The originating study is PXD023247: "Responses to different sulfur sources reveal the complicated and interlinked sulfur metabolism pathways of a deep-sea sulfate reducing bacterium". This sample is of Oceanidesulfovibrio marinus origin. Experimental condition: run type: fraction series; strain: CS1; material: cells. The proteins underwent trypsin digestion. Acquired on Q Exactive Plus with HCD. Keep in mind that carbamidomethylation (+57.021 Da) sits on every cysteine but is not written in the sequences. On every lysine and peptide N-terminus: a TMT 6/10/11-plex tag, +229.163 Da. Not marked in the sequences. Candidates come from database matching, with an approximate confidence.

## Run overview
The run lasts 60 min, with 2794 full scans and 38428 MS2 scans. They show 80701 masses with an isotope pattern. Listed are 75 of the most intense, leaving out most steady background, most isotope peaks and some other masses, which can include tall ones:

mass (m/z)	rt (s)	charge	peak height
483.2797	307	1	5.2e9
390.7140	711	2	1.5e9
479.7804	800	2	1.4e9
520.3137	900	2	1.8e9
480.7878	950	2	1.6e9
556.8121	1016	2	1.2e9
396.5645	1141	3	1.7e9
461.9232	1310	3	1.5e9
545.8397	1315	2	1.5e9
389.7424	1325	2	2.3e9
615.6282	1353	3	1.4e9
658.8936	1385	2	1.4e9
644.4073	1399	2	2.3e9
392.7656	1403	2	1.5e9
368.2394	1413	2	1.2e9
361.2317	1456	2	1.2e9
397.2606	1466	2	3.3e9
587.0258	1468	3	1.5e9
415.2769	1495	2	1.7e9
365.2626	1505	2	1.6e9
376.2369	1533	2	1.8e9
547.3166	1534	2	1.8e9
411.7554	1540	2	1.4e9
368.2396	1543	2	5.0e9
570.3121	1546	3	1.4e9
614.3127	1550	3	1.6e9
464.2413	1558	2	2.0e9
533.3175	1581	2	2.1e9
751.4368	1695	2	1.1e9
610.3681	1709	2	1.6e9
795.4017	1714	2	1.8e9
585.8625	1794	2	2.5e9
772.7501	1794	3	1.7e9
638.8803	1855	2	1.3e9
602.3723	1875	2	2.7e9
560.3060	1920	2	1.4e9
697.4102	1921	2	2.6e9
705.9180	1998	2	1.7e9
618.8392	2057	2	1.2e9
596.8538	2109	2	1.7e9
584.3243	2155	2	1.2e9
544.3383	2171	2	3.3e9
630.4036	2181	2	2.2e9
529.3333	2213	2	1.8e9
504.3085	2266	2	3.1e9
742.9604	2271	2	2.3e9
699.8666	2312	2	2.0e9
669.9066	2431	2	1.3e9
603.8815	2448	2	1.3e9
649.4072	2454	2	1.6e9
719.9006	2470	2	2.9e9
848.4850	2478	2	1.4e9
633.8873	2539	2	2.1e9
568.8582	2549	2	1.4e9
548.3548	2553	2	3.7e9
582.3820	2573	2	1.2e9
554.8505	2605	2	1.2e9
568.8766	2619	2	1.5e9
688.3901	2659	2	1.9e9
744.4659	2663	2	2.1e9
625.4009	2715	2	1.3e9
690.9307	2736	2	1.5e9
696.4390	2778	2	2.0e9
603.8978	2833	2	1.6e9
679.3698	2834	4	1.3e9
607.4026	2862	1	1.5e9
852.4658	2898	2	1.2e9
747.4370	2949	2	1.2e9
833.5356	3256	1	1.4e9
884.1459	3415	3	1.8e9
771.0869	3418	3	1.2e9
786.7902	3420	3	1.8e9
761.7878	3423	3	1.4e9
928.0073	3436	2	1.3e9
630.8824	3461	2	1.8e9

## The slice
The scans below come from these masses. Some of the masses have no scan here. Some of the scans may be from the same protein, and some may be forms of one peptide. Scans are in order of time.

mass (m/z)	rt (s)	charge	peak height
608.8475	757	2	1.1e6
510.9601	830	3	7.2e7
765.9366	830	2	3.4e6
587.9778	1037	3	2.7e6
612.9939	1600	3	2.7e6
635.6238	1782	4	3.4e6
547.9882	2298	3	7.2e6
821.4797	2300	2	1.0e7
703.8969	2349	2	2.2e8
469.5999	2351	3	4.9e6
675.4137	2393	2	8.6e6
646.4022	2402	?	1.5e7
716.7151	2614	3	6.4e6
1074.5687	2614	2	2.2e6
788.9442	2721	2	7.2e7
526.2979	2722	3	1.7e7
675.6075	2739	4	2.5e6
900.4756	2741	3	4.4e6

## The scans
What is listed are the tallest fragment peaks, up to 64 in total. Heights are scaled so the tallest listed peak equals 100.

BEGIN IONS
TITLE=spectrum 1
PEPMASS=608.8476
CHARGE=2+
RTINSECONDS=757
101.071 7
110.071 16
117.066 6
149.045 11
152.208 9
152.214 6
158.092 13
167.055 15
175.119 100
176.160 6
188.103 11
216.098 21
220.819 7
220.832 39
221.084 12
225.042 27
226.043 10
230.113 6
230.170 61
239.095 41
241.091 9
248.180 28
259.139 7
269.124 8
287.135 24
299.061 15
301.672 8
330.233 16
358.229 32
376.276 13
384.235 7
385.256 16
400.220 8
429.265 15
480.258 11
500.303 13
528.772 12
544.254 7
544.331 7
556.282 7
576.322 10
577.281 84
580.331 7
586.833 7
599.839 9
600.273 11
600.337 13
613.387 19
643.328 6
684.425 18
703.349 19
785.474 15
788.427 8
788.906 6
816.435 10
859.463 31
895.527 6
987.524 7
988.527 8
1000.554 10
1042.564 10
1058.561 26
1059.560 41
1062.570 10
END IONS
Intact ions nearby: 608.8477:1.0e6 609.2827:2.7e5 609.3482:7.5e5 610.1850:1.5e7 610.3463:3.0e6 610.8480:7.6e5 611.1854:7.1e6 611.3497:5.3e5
Shortlist:
1. QAALATQER (prob. 0.99)
From: PEP-CTERM system TPR-repeat protein PrsT (prsT, A0A6P1ZFK3)
Ions assigned: {"101.071": "Imm-Q", "158.092": "y1-NH3", "175.119": "y1", "230.170": "tag ion", "287.135": "y2-NH3", "330.233": "a1", "358.229": "b1", "429.265": "b2", "500.303": "b3", "599.839": "precursor-H2O^2", "600.337": "precursor-NH3^2", "613.387": "b4", "684.425": "b5", "785.474": "b6", "788.427": "y7", "859.463": "y8", "895.527": "b7-H2O", "1042.564": "b8"}

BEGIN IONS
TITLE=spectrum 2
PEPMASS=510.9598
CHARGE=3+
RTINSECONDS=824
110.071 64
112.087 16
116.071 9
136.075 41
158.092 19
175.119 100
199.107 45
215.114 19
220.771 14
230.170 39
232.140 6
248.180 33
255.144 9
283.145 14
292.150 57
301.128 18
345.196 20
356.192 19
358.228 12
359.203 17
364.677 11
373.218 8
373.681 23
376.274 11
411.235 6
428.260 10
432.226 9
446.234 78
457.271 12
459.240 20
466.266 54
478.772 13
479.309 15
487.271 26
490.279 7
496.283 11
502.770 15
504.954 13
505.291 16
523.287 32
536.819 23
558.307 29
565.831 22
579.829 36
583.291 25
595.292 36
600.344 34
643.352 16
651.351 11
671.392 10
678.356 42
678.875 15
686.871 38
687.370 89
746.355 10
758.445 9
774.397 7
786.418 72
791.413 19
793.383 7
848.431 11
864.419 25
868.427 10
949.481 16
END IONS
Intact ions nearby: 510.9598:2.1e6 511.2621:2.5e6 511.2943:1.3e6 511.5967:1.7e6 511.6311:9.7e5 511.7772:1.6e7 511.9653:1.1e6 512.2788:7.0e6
Shortlist:
1. NDKDNLPTR (prob. 0.98)
From: PEP-CTERM system TPR-repeat protein PrsT (prsT, A0A6P1ZFK3)
Ions assigned: {"112.087": "Imm-R-NH3", "158.092": "y1-NH3", "175.119": "y1", "230.170": "tag ion", "356.192": "y3-NH3", "373.218": "y3", "459.240": "b2", "466.266": "b4^2", "504.954": "precursor-H2O^3", "505.291": "precursor-H2O^3+i", "523.287": "b5^2", "536.819": "y7^2", "579.829": "b6^2", "600.344": "y5", "678.875": "b8^2"}
Probable second peptide in the scan: QEALDYHSSPR [z=3] - y3 359.203, y4 446.234, b2 487.271, b3 558.307, y5 583.291, b4 671.392, y6 746.355, b5 786.418, b6 949.481

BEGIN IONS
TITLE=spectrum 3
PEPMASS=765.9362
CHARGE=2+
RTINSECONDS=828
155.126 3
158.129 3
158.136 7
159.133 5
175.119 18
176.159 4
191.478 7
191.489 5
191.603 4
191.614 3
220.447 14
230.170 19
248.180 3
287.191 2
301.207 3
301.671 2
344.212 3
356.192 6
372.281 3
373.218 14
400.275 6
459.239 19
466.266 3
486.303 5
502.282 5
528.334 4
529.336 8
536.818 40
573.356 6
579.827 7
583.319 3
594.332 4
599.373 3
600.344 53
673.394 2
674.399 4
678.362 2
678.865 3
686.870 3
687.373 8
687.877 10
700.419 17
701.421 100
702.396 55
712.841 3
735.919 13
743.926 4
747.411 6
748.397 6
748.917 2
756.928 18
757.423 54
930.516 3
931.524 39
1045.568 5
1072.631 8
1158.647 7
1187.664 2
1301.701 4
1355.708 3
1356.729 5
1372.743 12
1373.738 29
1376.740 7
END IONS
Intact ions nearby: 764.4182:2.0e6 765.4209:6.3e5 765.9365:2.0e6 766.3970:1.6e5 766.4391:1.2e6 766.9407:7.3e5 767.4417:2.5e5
Same neutral mass as scan 2, at another charge and at about the same time. Shared peaks include scan 2's b2, b4^2, b6^2, y1, y3, y5 and y7^2.
Shortlist:
1. NDKDNLPTR (prob. 0.99)
From: PEP-CTERM system TPR-repeat protein PrsT (prsT, A0A6P1ZFK3)
Ions assigned: {"175.119": "y1", "230.170": "tag ion", "344.212": "b1", "356.192": "y3-NH3", "373.218": "y3", "459.239": "b2", "466.266": "b4^2", "486.303": "y4", "536.818": "y7^2", "579.827": "b6^2", "583.319": "y5-NH3", "594.332": "y8^2", "600.344": "y5", "700.419": "internal-KDNL", "756.928": "precursor-H2O^2", "757.423": "precursor-NH3^2", "931.524": "b4", "1045.568": "b5", "1072.631": "y7", "1158.647": "b6", "1187.664": "y8"}

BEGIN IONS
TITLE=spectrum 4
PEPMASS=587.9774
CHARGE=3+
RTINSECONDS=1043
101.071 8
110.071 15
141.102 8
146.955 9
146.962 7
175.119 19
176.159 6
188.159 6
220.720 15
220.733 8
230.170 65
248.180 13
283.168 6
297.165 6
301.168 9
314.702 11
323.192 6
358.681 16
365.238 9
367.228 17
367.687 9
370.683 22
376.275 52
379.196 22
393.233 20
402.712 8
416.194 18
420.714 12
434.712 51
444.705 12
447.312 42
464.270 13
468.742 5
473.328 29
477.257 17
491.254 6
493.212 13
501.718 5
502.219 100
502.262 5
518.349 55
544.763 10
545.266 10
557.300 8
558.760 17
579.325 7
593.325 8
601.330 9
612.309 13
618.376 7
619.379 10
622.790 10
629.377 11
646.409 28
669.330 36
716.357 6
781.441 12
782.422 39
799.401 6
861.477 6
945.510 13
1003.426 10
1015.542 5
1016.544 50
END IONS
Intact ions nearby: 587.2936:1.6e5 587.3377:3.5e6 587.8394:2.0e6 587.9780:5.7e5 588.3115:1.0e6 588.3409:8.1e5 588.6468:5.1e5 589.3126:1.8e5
Shortlist:
1. AYHDN[Deamidated]GDIQAAK (prob. 0.95)
From: PEP-CTERM system TPR-repeat protein PrsT (prsT, A0A6P1ZFK3)
Ions assigned: {"101.071": "Imm-Q", "110.071": "Imm-H", "230.170": "tag ion", "301.168": "b3^2", "358.681": "b4^2", "376.275": "y1", "416.194": "b5^2", "444.705": "b6^2", "447.312": "y2", "464.270": "b2", "493.212": "b7-H2O^2", "502.219": "b7^2", "518.349": "y3", "558.760": "b8^2", "601.330": "b3", "622.790": "b9^2", "629.377": "y4-NH3", "646.409": "y4", "716.357": "b4", "1003.426": "b7"}

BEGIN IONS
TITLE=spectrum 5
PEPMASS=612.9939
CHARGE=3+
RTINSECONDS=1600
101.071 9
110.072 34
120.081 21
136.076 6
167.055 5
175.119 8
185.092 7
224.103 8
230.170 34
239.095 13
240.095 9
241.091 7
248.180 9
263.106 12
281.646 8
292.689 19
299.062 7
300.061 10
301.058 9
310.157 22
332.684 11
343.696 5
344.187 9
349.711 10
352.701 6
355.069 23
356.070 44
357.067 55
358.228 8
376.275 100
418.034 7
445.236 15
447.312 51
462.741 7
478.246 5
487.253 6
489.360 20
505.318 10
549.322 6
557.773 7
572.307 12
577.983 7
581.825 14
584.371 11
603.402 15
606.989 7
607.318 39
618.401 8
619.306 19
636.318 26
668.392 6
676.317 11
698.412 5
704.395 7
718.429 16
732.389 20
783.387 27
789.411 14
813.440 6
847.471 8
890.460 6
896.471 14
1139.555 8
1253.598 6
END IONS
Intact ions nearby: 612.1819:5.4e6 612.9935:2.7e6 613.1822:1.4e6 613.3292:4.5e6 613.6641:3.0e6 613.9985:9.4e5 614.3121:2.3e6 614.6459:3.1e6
Shortlist:
1. QYDFIQDNHAK (prob. 0.99)
From: dTDP-4-dehydrorhamnose 3,5-epimerase (rfbC, A0A6P1ZQ69)
Ions assigned: {"101.071": "Imm-Q", "110.072": "Imm-H", "120.081": "Imm-F", "136.076": "Imm-Y", "230.170": "tag ion", "292.689": "y3^2", "349.711": "y4^2", "358.228": "b1", "376.275": "y1", "447.312": "y2", "462.741": "y6-NH3^2", "584.371": "y3", "606.989": "precursor-H2O^3", "607.318": "precursor-NH3^3", "636.318": "b3", "698.412": "y4", "783.387": "b4", "813.440": "y5", "896.471": "b5", "1139.555": "b7", "1253.598": "b8"}

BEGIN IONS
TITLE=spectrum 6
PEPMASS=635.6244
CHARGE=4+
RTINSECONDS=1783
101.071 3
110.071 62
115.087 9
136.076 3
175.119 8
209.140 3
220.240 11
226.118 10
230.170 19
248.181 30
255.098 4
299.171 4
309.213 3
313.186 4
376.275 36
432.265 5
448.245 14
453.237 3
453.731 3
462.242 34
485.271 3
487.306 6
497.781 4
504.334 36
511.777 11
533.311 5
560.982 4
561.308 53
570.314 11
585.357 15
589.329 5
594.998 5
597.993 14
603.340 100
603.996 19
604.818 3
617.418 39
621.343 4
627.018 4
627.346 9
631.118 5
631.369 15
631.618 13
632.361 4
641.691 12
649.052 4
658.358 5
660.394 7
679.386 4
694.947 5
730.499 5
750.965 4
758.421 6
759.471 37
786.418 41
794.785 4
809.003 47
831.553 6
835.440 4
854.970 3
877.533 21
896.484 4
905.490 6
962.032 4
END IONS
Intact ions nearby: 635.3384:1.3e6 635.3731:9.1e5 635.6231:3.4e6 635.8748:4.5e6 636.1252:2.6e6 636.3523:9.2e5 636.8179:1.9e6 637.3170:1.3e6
Shortlist:
1. EDAKKEYEELLQK (prob. 0.45)
2. anything else (prob. 0.55)
From: PEP-CTERM system TPR-repeat protein PrsT (prsT, A0A6P1ZFK3), if the peptide is right
Ions assigned: {"101.071": "Imm-Q", "136.076": "Imm-Y", "230.170": "tag ion", "309.213": "y3^2", "376.275": "y1", "487.306": "y2-NH3", "504.334": "y2", "560.982": "b8^3", "603.996": "b9^3", "617.418": "y3", "631.118": "precursor-H2O^4", "631.369": "precursor-NH3^4", "631.618": "precursor-NH3^4+i", "641.691": "b10^3", "679.386": "b11^3", "730.499": "y4", "896.484": "b9-H2O^2", "905.490": "b9^2", "962.032": "b10^2"}

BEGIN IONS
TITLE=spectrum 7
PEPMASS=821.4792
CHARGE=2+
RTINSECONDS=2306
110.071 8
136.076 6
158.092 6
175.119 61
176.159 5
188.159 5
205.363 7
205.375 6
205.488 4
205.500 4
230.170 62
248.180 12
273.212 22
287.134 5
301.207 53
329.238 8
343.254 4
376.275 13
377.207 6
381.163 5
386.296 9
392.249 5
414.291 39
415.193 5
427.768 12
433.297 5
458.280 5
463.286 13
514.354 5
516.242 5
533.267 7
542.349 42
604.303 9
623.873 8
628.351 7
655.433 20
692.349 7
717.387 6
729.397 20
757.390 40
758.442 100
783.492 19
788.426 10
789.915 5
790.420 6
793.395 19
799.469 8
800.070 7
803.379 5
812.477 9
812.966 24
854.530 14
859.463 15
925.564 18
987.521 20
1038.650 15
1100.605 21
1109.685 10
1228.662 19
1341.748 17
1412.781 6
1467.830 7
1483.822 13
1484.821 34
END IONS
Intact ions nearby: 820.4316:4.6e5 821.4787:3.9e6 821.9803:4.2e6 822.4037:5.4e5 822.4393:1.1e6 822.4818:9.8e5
Relative to scan 1, this peptide measures about 425.26 Da heavier. Shared peaks include scan 1's y1, y7 and y8. Shifted by that mass: scan 1's b1 to 783.492 (b5 here), b2 to 854.530 (b6 here), b3 to 925.564 (b7 here), b4 to 1038.650 (b8 here), b5 to 1109.685 (b9 here).
Shortlist:
1. ALQLQAALATQER (prob. 0.99)
From: PEP-CTERM system TPR-repeat protein PrsT (prsT, A0A6P1ZFK3)
Ions assigned: {"158.092": "y1-NH3", "175.119": "y1", "230.170": "tag ion", "273.212": "a1", "287.134": "y2-NH3", "301.207": "b1", "386.296": "a2", "414.291": "b2", "415.193": "y3-NH3", "514.354": "a3", "516.242": "y4-NH3", "533.267": "y4", "542.349": "b3", "604.303": "y5", "655.433": "b4", "717.387": "y6", "783.492": "b5", "788.426": "y7", "812.477": "precursor-H2O^2", "812.966": "precursor-NH3^2", "854.530": "b6", "859.463": "y8", "925.564": "b7", "987.521": "y9", "1038.650": "b8", "1100.605": "y10", "1109.685": "b9", "1228.662": "y11", "1341.748": "y12", "1467.830": "b12"}

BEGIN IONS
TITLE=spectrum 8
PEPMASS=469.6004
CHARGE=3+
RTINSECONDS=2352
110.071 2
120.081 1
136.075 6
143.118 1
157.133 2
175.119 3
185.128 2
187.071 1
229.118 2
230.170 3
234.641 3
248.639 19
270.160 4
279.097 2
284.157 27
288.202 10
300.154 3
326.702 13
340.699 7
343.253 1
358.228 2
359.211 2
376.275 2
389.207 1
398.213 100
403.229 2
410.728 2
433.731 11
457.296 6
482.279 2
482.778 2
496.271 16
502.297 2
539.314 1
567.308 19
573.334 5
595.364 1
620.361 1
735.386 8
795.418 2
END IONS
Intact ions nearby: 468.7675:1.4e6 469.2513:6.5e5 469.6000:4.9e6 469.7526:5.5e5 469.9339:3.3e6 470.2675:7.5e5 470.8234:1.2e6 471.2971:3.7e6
Shortlist:
1. GAVYDVAVDLR (prob. 0.90)
From: dTDP-4-dehydrorhamnose 3,5-epimerase (rfbC, A0A6P1ZQ69)
Ions assigned: {"136.075": "Imm-Y", "175.119": "y1", "230.170": "tag ion", "288.202": "y2", "358.228": "b2", "403.229": "y3", "457.296": "b3", "502.297": "y4", "573.334": "y5", "620.361": "b4", "735.386": "b5"}

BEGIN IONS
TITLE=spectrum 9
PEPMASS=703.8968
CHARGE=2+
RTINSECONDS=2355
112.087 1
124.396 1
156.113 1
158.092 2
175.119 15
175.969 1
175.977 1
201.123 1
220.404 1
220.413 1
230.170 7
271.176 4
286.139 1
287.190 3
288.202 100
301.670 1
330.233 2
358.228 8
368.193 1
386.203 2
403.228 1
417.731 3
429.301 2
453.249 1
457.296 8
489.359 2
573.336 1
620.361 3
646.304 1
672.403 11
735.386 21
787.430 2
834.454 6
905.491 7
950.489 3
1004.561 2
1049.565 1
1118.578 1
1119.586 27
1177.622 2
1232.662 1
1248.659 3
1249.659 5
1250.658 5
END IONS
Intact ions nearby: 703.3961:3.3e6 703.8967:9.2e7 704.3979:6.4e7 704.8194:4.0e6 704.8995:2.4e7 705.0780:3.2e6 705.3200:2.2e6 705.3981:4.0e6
Same neutral mass as scan 8, in a different charge state and at about the same time. The peaks in common include that scan's b2, b3, b4, b5, y1, y2, y3 and y5.
Shortlist:
1. GAVYDVAVDLR (prob. 0.99)
From: dTDP-4-dehydrorhamnose 3,5-epimerase (rfbC, A0A6P1ZQ69)
Ions assigned: {"112.087": "Imm-R-NH3", "158.092": "y1-NH3", "175.119": "y1", "230.170": "tag ion", "271.176": "y2-NH3", "286.139": "internal-DVA", "287.190": "b1", "288.202": "y2", "330.233": "a2", "358.228": "b2", "386.203": "y3-NH3", "403.228": "y3", "429.301": "a3", "457.296": "b3", "573.336": "y5", "620.361": "b4", "672.403": "y6", "735.386": "b5", "787.430": "y7", "834.454": "b6", "905.491": "b7", "950.489": "y8", "1004.561": "b8", "1049.565": "y9", "1119.586": "b9", "1232.662": "b10"}

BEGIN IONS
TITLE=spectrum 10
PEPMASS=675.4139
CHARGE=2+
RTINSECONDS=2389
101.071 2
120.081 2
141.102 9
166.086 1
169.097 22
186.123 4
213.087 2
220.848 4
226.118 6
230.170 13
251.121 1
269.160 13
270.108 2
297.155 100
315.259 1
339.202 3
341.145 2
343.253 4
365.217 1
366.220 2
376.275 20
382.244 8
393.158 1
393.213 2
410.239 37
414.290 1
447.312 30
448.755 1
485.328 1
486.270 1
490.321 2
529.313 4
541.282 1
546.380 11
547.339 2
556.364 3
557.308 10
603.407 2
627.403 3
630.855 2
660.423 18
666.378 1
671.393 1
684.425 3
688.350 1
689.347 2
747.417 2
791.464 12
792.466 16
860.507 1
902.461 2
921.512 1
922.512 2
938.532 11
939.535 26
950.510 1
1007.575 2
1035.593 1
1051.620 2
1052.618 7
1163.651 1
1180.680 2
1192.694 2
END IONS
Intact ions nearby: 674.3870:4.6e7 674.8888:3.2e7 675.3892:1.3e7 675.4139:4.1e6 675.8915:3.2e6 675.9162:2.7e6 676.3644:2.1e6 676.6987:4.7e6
Shortlist:
1. IFLAEGNK (prob. 0.90)
From: PEP-CTERM system TPR-repeat protein PrsT (prsT, A0A6P1ZFK3)
Ions assigned: {"120.081": "Imm-F", "230.170": "tag ion", "315.259": "a1", "343.253": "b1", "376.275": "y1", "490.321": "b2", "547.339": "y3", "603.407": "b3", "747.417": "y5", "860.507": "b6", "1007.575": "y7"}

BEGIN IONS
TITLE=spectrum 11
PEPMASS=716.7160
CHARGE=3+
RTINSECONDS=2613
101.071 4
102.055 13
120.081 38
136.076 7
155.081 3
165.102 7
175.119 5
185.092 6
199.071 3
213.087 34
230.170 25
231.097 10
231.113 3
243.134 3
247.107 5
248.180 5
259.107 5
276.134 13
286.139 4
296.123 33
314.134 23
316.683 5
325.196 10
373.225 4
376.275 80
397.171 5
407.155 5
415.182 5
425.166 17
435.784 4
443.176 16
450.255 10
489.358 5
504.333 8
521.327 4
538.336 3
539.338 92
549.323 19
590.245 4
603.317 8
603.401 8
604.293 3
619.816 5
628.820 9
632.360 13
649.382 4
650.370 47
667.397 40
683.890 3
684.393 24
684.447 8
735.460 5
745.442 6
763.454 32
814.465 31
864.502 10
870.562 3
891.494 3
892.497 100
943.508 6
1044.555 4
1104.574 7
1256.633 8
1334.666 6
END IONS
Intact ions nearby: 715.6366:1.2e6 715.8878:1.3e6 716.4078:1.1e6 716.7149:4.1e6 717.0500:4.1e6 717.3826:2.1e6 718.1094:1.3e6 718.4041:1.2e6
Shortlist:
1. GYVTLEPDTEFQYK (prob. 0.99)
From: dTDP-4-dehydrorhamnose 3,5-epimerase (rfbC, A0A6P1ZQ69)
Ions assigned: {"101.071": "Imm-Q", "102.055": "Imm-E", "120.081": "Imm-F", "136.076": "Imm-Y", "185.092": "internal-PD-CO", "213.087": "internal-PD", "230.170": "tag ion", "231.097": "internal-TE", "243.134": "internal-LE", "276.134": "internal-FQ", "296.123": "internal-PDT-H2O", "314.134": "internal-PDT", "376.275": "y1", "443.176": "internal-EPDT", "450.255": "b2", "521.327": "a3", "539.338": "y2", "549.323": "b3", "590.245": "internal-PDTEF", "619.816": "y8-H2O^2", "628.820": "y8^2", "632.360": "b4-H2O", "649.382": "y3-H2O", "650.370": "b4", "667.397": "y3", "735.460": "a5", "745.442": "b5-H2O", "763.454": "b5", "814.465": "y4", "864.502": "a6", "892.497": "b6", "943.508": "y5", "1044.555": "y6", "1104.574": "b8", "1256.633": "y8", "1334.666": "b10"}

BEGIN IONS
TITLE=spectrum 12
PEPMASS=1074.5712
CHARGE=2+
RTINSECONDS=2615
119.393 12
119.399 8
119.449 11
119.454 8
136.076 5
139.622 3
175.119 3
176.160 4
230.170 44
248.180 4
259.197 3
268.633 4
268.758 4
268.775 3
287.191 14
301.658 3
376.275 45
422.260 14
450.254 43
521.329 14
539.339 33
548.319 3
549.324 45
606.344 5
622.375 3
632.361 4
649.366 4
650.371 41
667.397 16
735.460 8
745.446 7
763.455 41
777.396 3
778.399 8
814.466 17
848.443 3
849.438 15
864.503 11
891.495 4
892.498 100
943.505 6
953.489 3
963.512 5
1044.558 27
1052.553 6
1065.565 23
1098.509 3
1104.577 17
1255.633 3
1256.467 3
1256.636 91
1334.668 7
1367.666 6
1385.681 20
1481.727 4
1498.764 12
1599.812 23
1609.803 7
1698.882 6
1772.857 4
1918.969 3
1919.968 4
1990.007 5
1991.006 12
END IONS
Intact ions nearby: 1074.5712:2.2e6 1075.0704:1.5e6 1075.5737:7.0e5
Same neutral mass as scan 11, at another charge and at about the same time. Shared peaks include that scan's b10, y1, y2, y3, y4, y5, y6 and y8.
Shortlist:
1. GYVTLEPDTEFQYK (prob. 0.99)
From: dTDP-4-dehydrorhamnose 3,5-epimerase (rfbC, A0A6P1ZQ69)
Ions assigned: {"136.076": "Imm-Y", "230.170": "tag ion", "259.197": "a1", "287.191": "b1", "376.275": "y1", "422.260": "a2", "450.254": "b2", "521.329": "a3", "539.339": "y2", "549.324": "b3", "622.375": "a4", "632.361": "b4-H2O", "650.371": "b4", "667.397": "y3", "735.460": "a5", "745.446": "b5-H2O", "763.455": "b5", "814.466": "y4", "864.503": "a6", "892.498": "b6", "943.505": "y5", "1044.558": "y6", "1065.565": "precursor-H2O^2", "1104.577": "b8", "1256.636": "y8", "1334.668": "b10", "1367.666": "y9-H2O", "1385.681": "y9", "1481.727": "b11", "1498.764": "y10", "1599.812": "y11", "1609.803": "b12", "1698.882": "y12", "1772.857": "b13"}

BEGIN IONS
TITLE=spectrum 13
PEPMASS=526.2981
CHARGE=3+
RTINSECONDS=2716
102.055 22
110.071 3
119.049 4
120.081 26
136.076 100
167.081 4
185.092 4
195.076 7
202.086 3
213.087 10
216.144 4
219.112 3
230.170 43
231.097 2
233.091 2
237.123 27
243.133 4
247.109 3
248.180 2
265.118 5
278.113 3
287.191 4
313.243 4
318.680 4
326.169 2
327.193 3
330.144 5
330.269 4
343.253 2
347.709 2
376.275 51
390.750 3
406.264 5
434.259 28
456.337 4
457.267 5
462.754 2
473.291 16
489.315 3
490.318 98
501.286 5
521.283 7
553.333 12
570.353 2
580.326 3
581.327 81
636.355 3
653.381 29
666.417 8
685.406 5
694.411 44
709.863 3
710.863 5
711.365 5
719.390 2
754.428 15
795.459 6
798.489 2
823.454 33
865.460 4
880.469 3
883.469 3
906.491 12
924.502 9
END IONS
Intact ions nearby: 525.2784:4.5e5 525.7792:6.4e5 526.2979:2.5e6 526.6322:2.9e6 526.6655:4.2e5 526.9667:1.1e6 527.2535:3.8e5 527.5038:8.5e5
Shortlist:
1. GFFLETYNK (prob. 0.99)
From: dTDP-4-dehydrorhamnose 3,5-epimerase (rfbC, A0A6P1ZQ69)
Ions assigned: {"102.055": "Imm-E", "120.081": "Imm-F", "136.076": "Imm-Y", "213.087": "internal-ET-H2O", "230.170": "tag ion", "231.097": "internal-ET", "237.123": "internal-TY-CO", "243.133": "internal-LE", "247.109": "internal-TY-H2O", "265.118": "internal-TY", "278.113": "internal-YN", "287.191": "b1", "318.680": "y3-NH3^2", "327.193": "y3^2", "376.275": "y1", "406.264": "a2", "434.259": "b2", "473.291": "y2-NH3", "490.318": "y2", "553.333": "a3", "581.327": "b3", "636.355": "y3-NH3", "653.381": "y3", "666.417": "a4", "694.411": "b4", "754.428": "y4", "795.459": "a5", "823.454": "b5", "865.460": "y5-H2O", "883.469": "y5", "906.491": "b6-H2O", "924.502": "b6"}

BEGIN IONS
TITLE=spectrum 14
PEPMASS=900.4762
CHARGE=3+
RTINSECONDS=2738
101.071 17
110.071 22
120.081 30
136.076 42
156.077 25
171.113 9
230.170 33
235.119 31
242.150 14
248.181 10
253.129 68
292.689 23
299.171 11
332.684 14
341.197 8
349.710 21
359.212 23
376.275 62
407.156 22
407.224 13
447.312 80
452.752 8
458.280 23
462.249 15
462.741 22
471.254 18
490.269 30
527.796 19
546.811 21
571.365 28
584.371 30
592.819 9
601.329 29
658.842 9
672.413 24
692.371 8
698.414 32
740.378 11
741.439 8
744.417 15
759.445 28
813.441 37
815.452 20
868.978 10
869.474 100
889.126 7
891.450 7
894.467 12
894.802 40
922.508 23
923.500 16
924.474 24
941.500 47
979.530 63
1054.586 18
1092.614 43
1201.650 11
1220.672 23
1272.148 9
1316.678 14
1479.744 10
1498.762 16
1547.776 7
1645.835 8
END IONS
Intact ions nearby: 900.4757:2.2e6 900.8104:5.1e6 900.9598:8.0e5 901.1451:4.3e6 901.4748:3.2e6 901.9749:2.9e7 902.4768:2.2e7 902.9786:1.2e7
Relative to scan 5, this peptide measures about 862.45 Da heavier. Shared peaks include that scan's y1, y2, y3, y3^2, y4, y4^2 and y5. Moved by the same mass: that scan's b1 to 1220.672 (b9 here), b3 to 1498.762 (b11 here), b4 to 1645.835 (b12 here).
Shortlist:
1. EVLTSYGLQYDFIQDNHAK (prob. 0.99)
From: dTDP-4-dehydrorhamnose 3,5-epimerase (rfbC, A0A6P1ZQ69)
Ions assigned: {"101.071": "Imm-Q", "110.071": "Imm-H", "120.081": "Imm-F", "136.076": "Imm-Y", "171.113": "internal-GL", "230.170": "tag ion", "242.150": "internal-LQ", "292.689": "y3^2", "299.171": "internal-GLQ", "341.197": "y4-NH3^2", "349.710": "y4^2", "359.212": "b1", "376.275": "y1", "407.156": "internal-QYD", "407.224": "y5^2", "447.312": "y2", "458.280": "b2", "462.249": "y6-H2O^2", "462.741": "y6-NH3^2", "471.254": "y6^2", "527.796": "y7^2", "571.365": "b3", "584.371": "y3", "592.819": "y8-NH3^2", "601.329": "y8^2", "658.842": "y9^2", "672.413": "b4", "698.414": "y4", "740.378": "y10^2", "741.439": "b5-H2O", "759.445": "b5", "813.441": "y5", "894.467": "precursor-H2O^3", "894.802": "precursor-NH3^3", "922.508": "b6", "924.474": "y6-NH3", "941.500": "y6", "979.530": "b7", "1054.586": "y7", "1092.614": "b8", "1201.650": "y8", "1220.672": "b9", "1316.678": "y9", "1479.744": "y10", "1498.762": "b11", "1645.835": "b12"}

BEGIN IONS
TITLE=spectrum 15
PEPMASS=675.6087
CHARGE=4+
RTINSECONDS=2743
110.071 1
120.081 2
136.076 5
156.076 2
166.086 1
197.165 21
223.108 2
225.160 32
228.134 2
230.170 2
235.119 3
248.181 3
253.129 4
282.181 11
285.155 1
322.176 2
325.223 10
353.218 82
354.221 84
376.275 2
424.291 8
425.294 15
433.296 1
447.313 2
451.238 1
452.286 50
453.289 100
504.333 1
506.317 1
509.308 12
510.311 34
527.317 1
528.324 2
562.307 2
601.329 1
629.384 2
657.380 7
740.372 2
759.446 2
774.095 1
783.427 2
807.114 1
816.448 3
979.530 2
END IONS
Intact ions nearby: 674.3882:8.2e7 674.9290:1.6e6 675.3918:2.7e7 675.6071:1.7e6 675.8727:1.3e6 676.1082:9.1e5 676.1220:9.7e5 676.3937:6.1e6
Same neutral mass as scan 14, at another charge and at about the same time. Shared peaks include scan 14's b5, b7, y1, y2, y8^2 and y10^2.
Shortlist:
1. EVLTSYGLQYDFIQDNHAK (prob. 0.90)
From: dTDP-4-dehydrorhamnose 3,5-epimerase (rfbC, A0A6P1ZQ69)
Ions assigned: {"110.071": "Imm-H", "120.081": "Imm-F", "136.076": "Imm-Y", "230.170": "tag ion", "376.275": "y1", "447.313": "y2", "601.329": "y8^2", "740.372": "y10^2", "759.446": "b5", "979.530": "b7"}

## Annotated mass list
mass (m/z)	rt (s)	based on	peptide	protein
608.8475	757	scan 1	QAALATQER	prsT
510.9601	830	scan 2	NDKDNLPTR	prsT
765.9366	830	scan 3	NDKDNLPTR	prsT
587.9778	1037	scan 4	AYHDN[Deamidated]GDIQAAK	prsT
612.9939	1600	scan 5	QYDFIQDNHAK	rfbC
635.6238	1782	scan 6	EDAKKEYEELLQK (only a guess)	prsT, if the peptide is right
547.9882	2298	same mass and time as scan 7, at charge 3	ALQLQAALATQER	prsT
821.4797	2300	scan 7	ALQLQAALATQER	prsT
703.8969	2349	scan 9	GAVYDVAVDLR	rfbC
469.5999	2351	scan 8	GAVYDVAVDLR	rfbC
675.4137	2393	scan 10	IFLAEGNK	prsT
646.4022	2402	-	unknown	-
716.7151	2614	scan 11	GYVTLEPDTEFQYK	rfbC
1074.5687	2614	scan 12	GYVTLEPDTEFQYK	rfbC
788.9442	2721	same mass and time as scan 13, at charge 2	GFFLETYNK	rfbC
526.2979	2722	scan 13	GFFLETYNK	rfbC
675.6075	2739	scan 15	EVLTSYGLQYDFIQDNHAK	rfbC
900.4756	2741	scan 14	EVLTSYGLQYDFIQDNHAK	rfbC

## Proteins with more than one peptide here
- Scans 1, 2, 3, 4, 7 and 10: 5 peptides of PEP-CTERM system TPR-repeat protein PrsT (prsT, A0A6P1ZFK3). These scans cover residues 275-287, 505-513, 587-594 and 924-935 of its 966 residues. Scan 6 may belong here too.
- Scans 5, 8, 9, 11, 12, 13, 14 and 15: 5 peptides of dTDP-4-dehydrorhamnose 3,5-epimerase (rfbC, A0A6P1ZQ69). These scans cover residues 24-51, 78-88 and 119-132 of its 185 residues.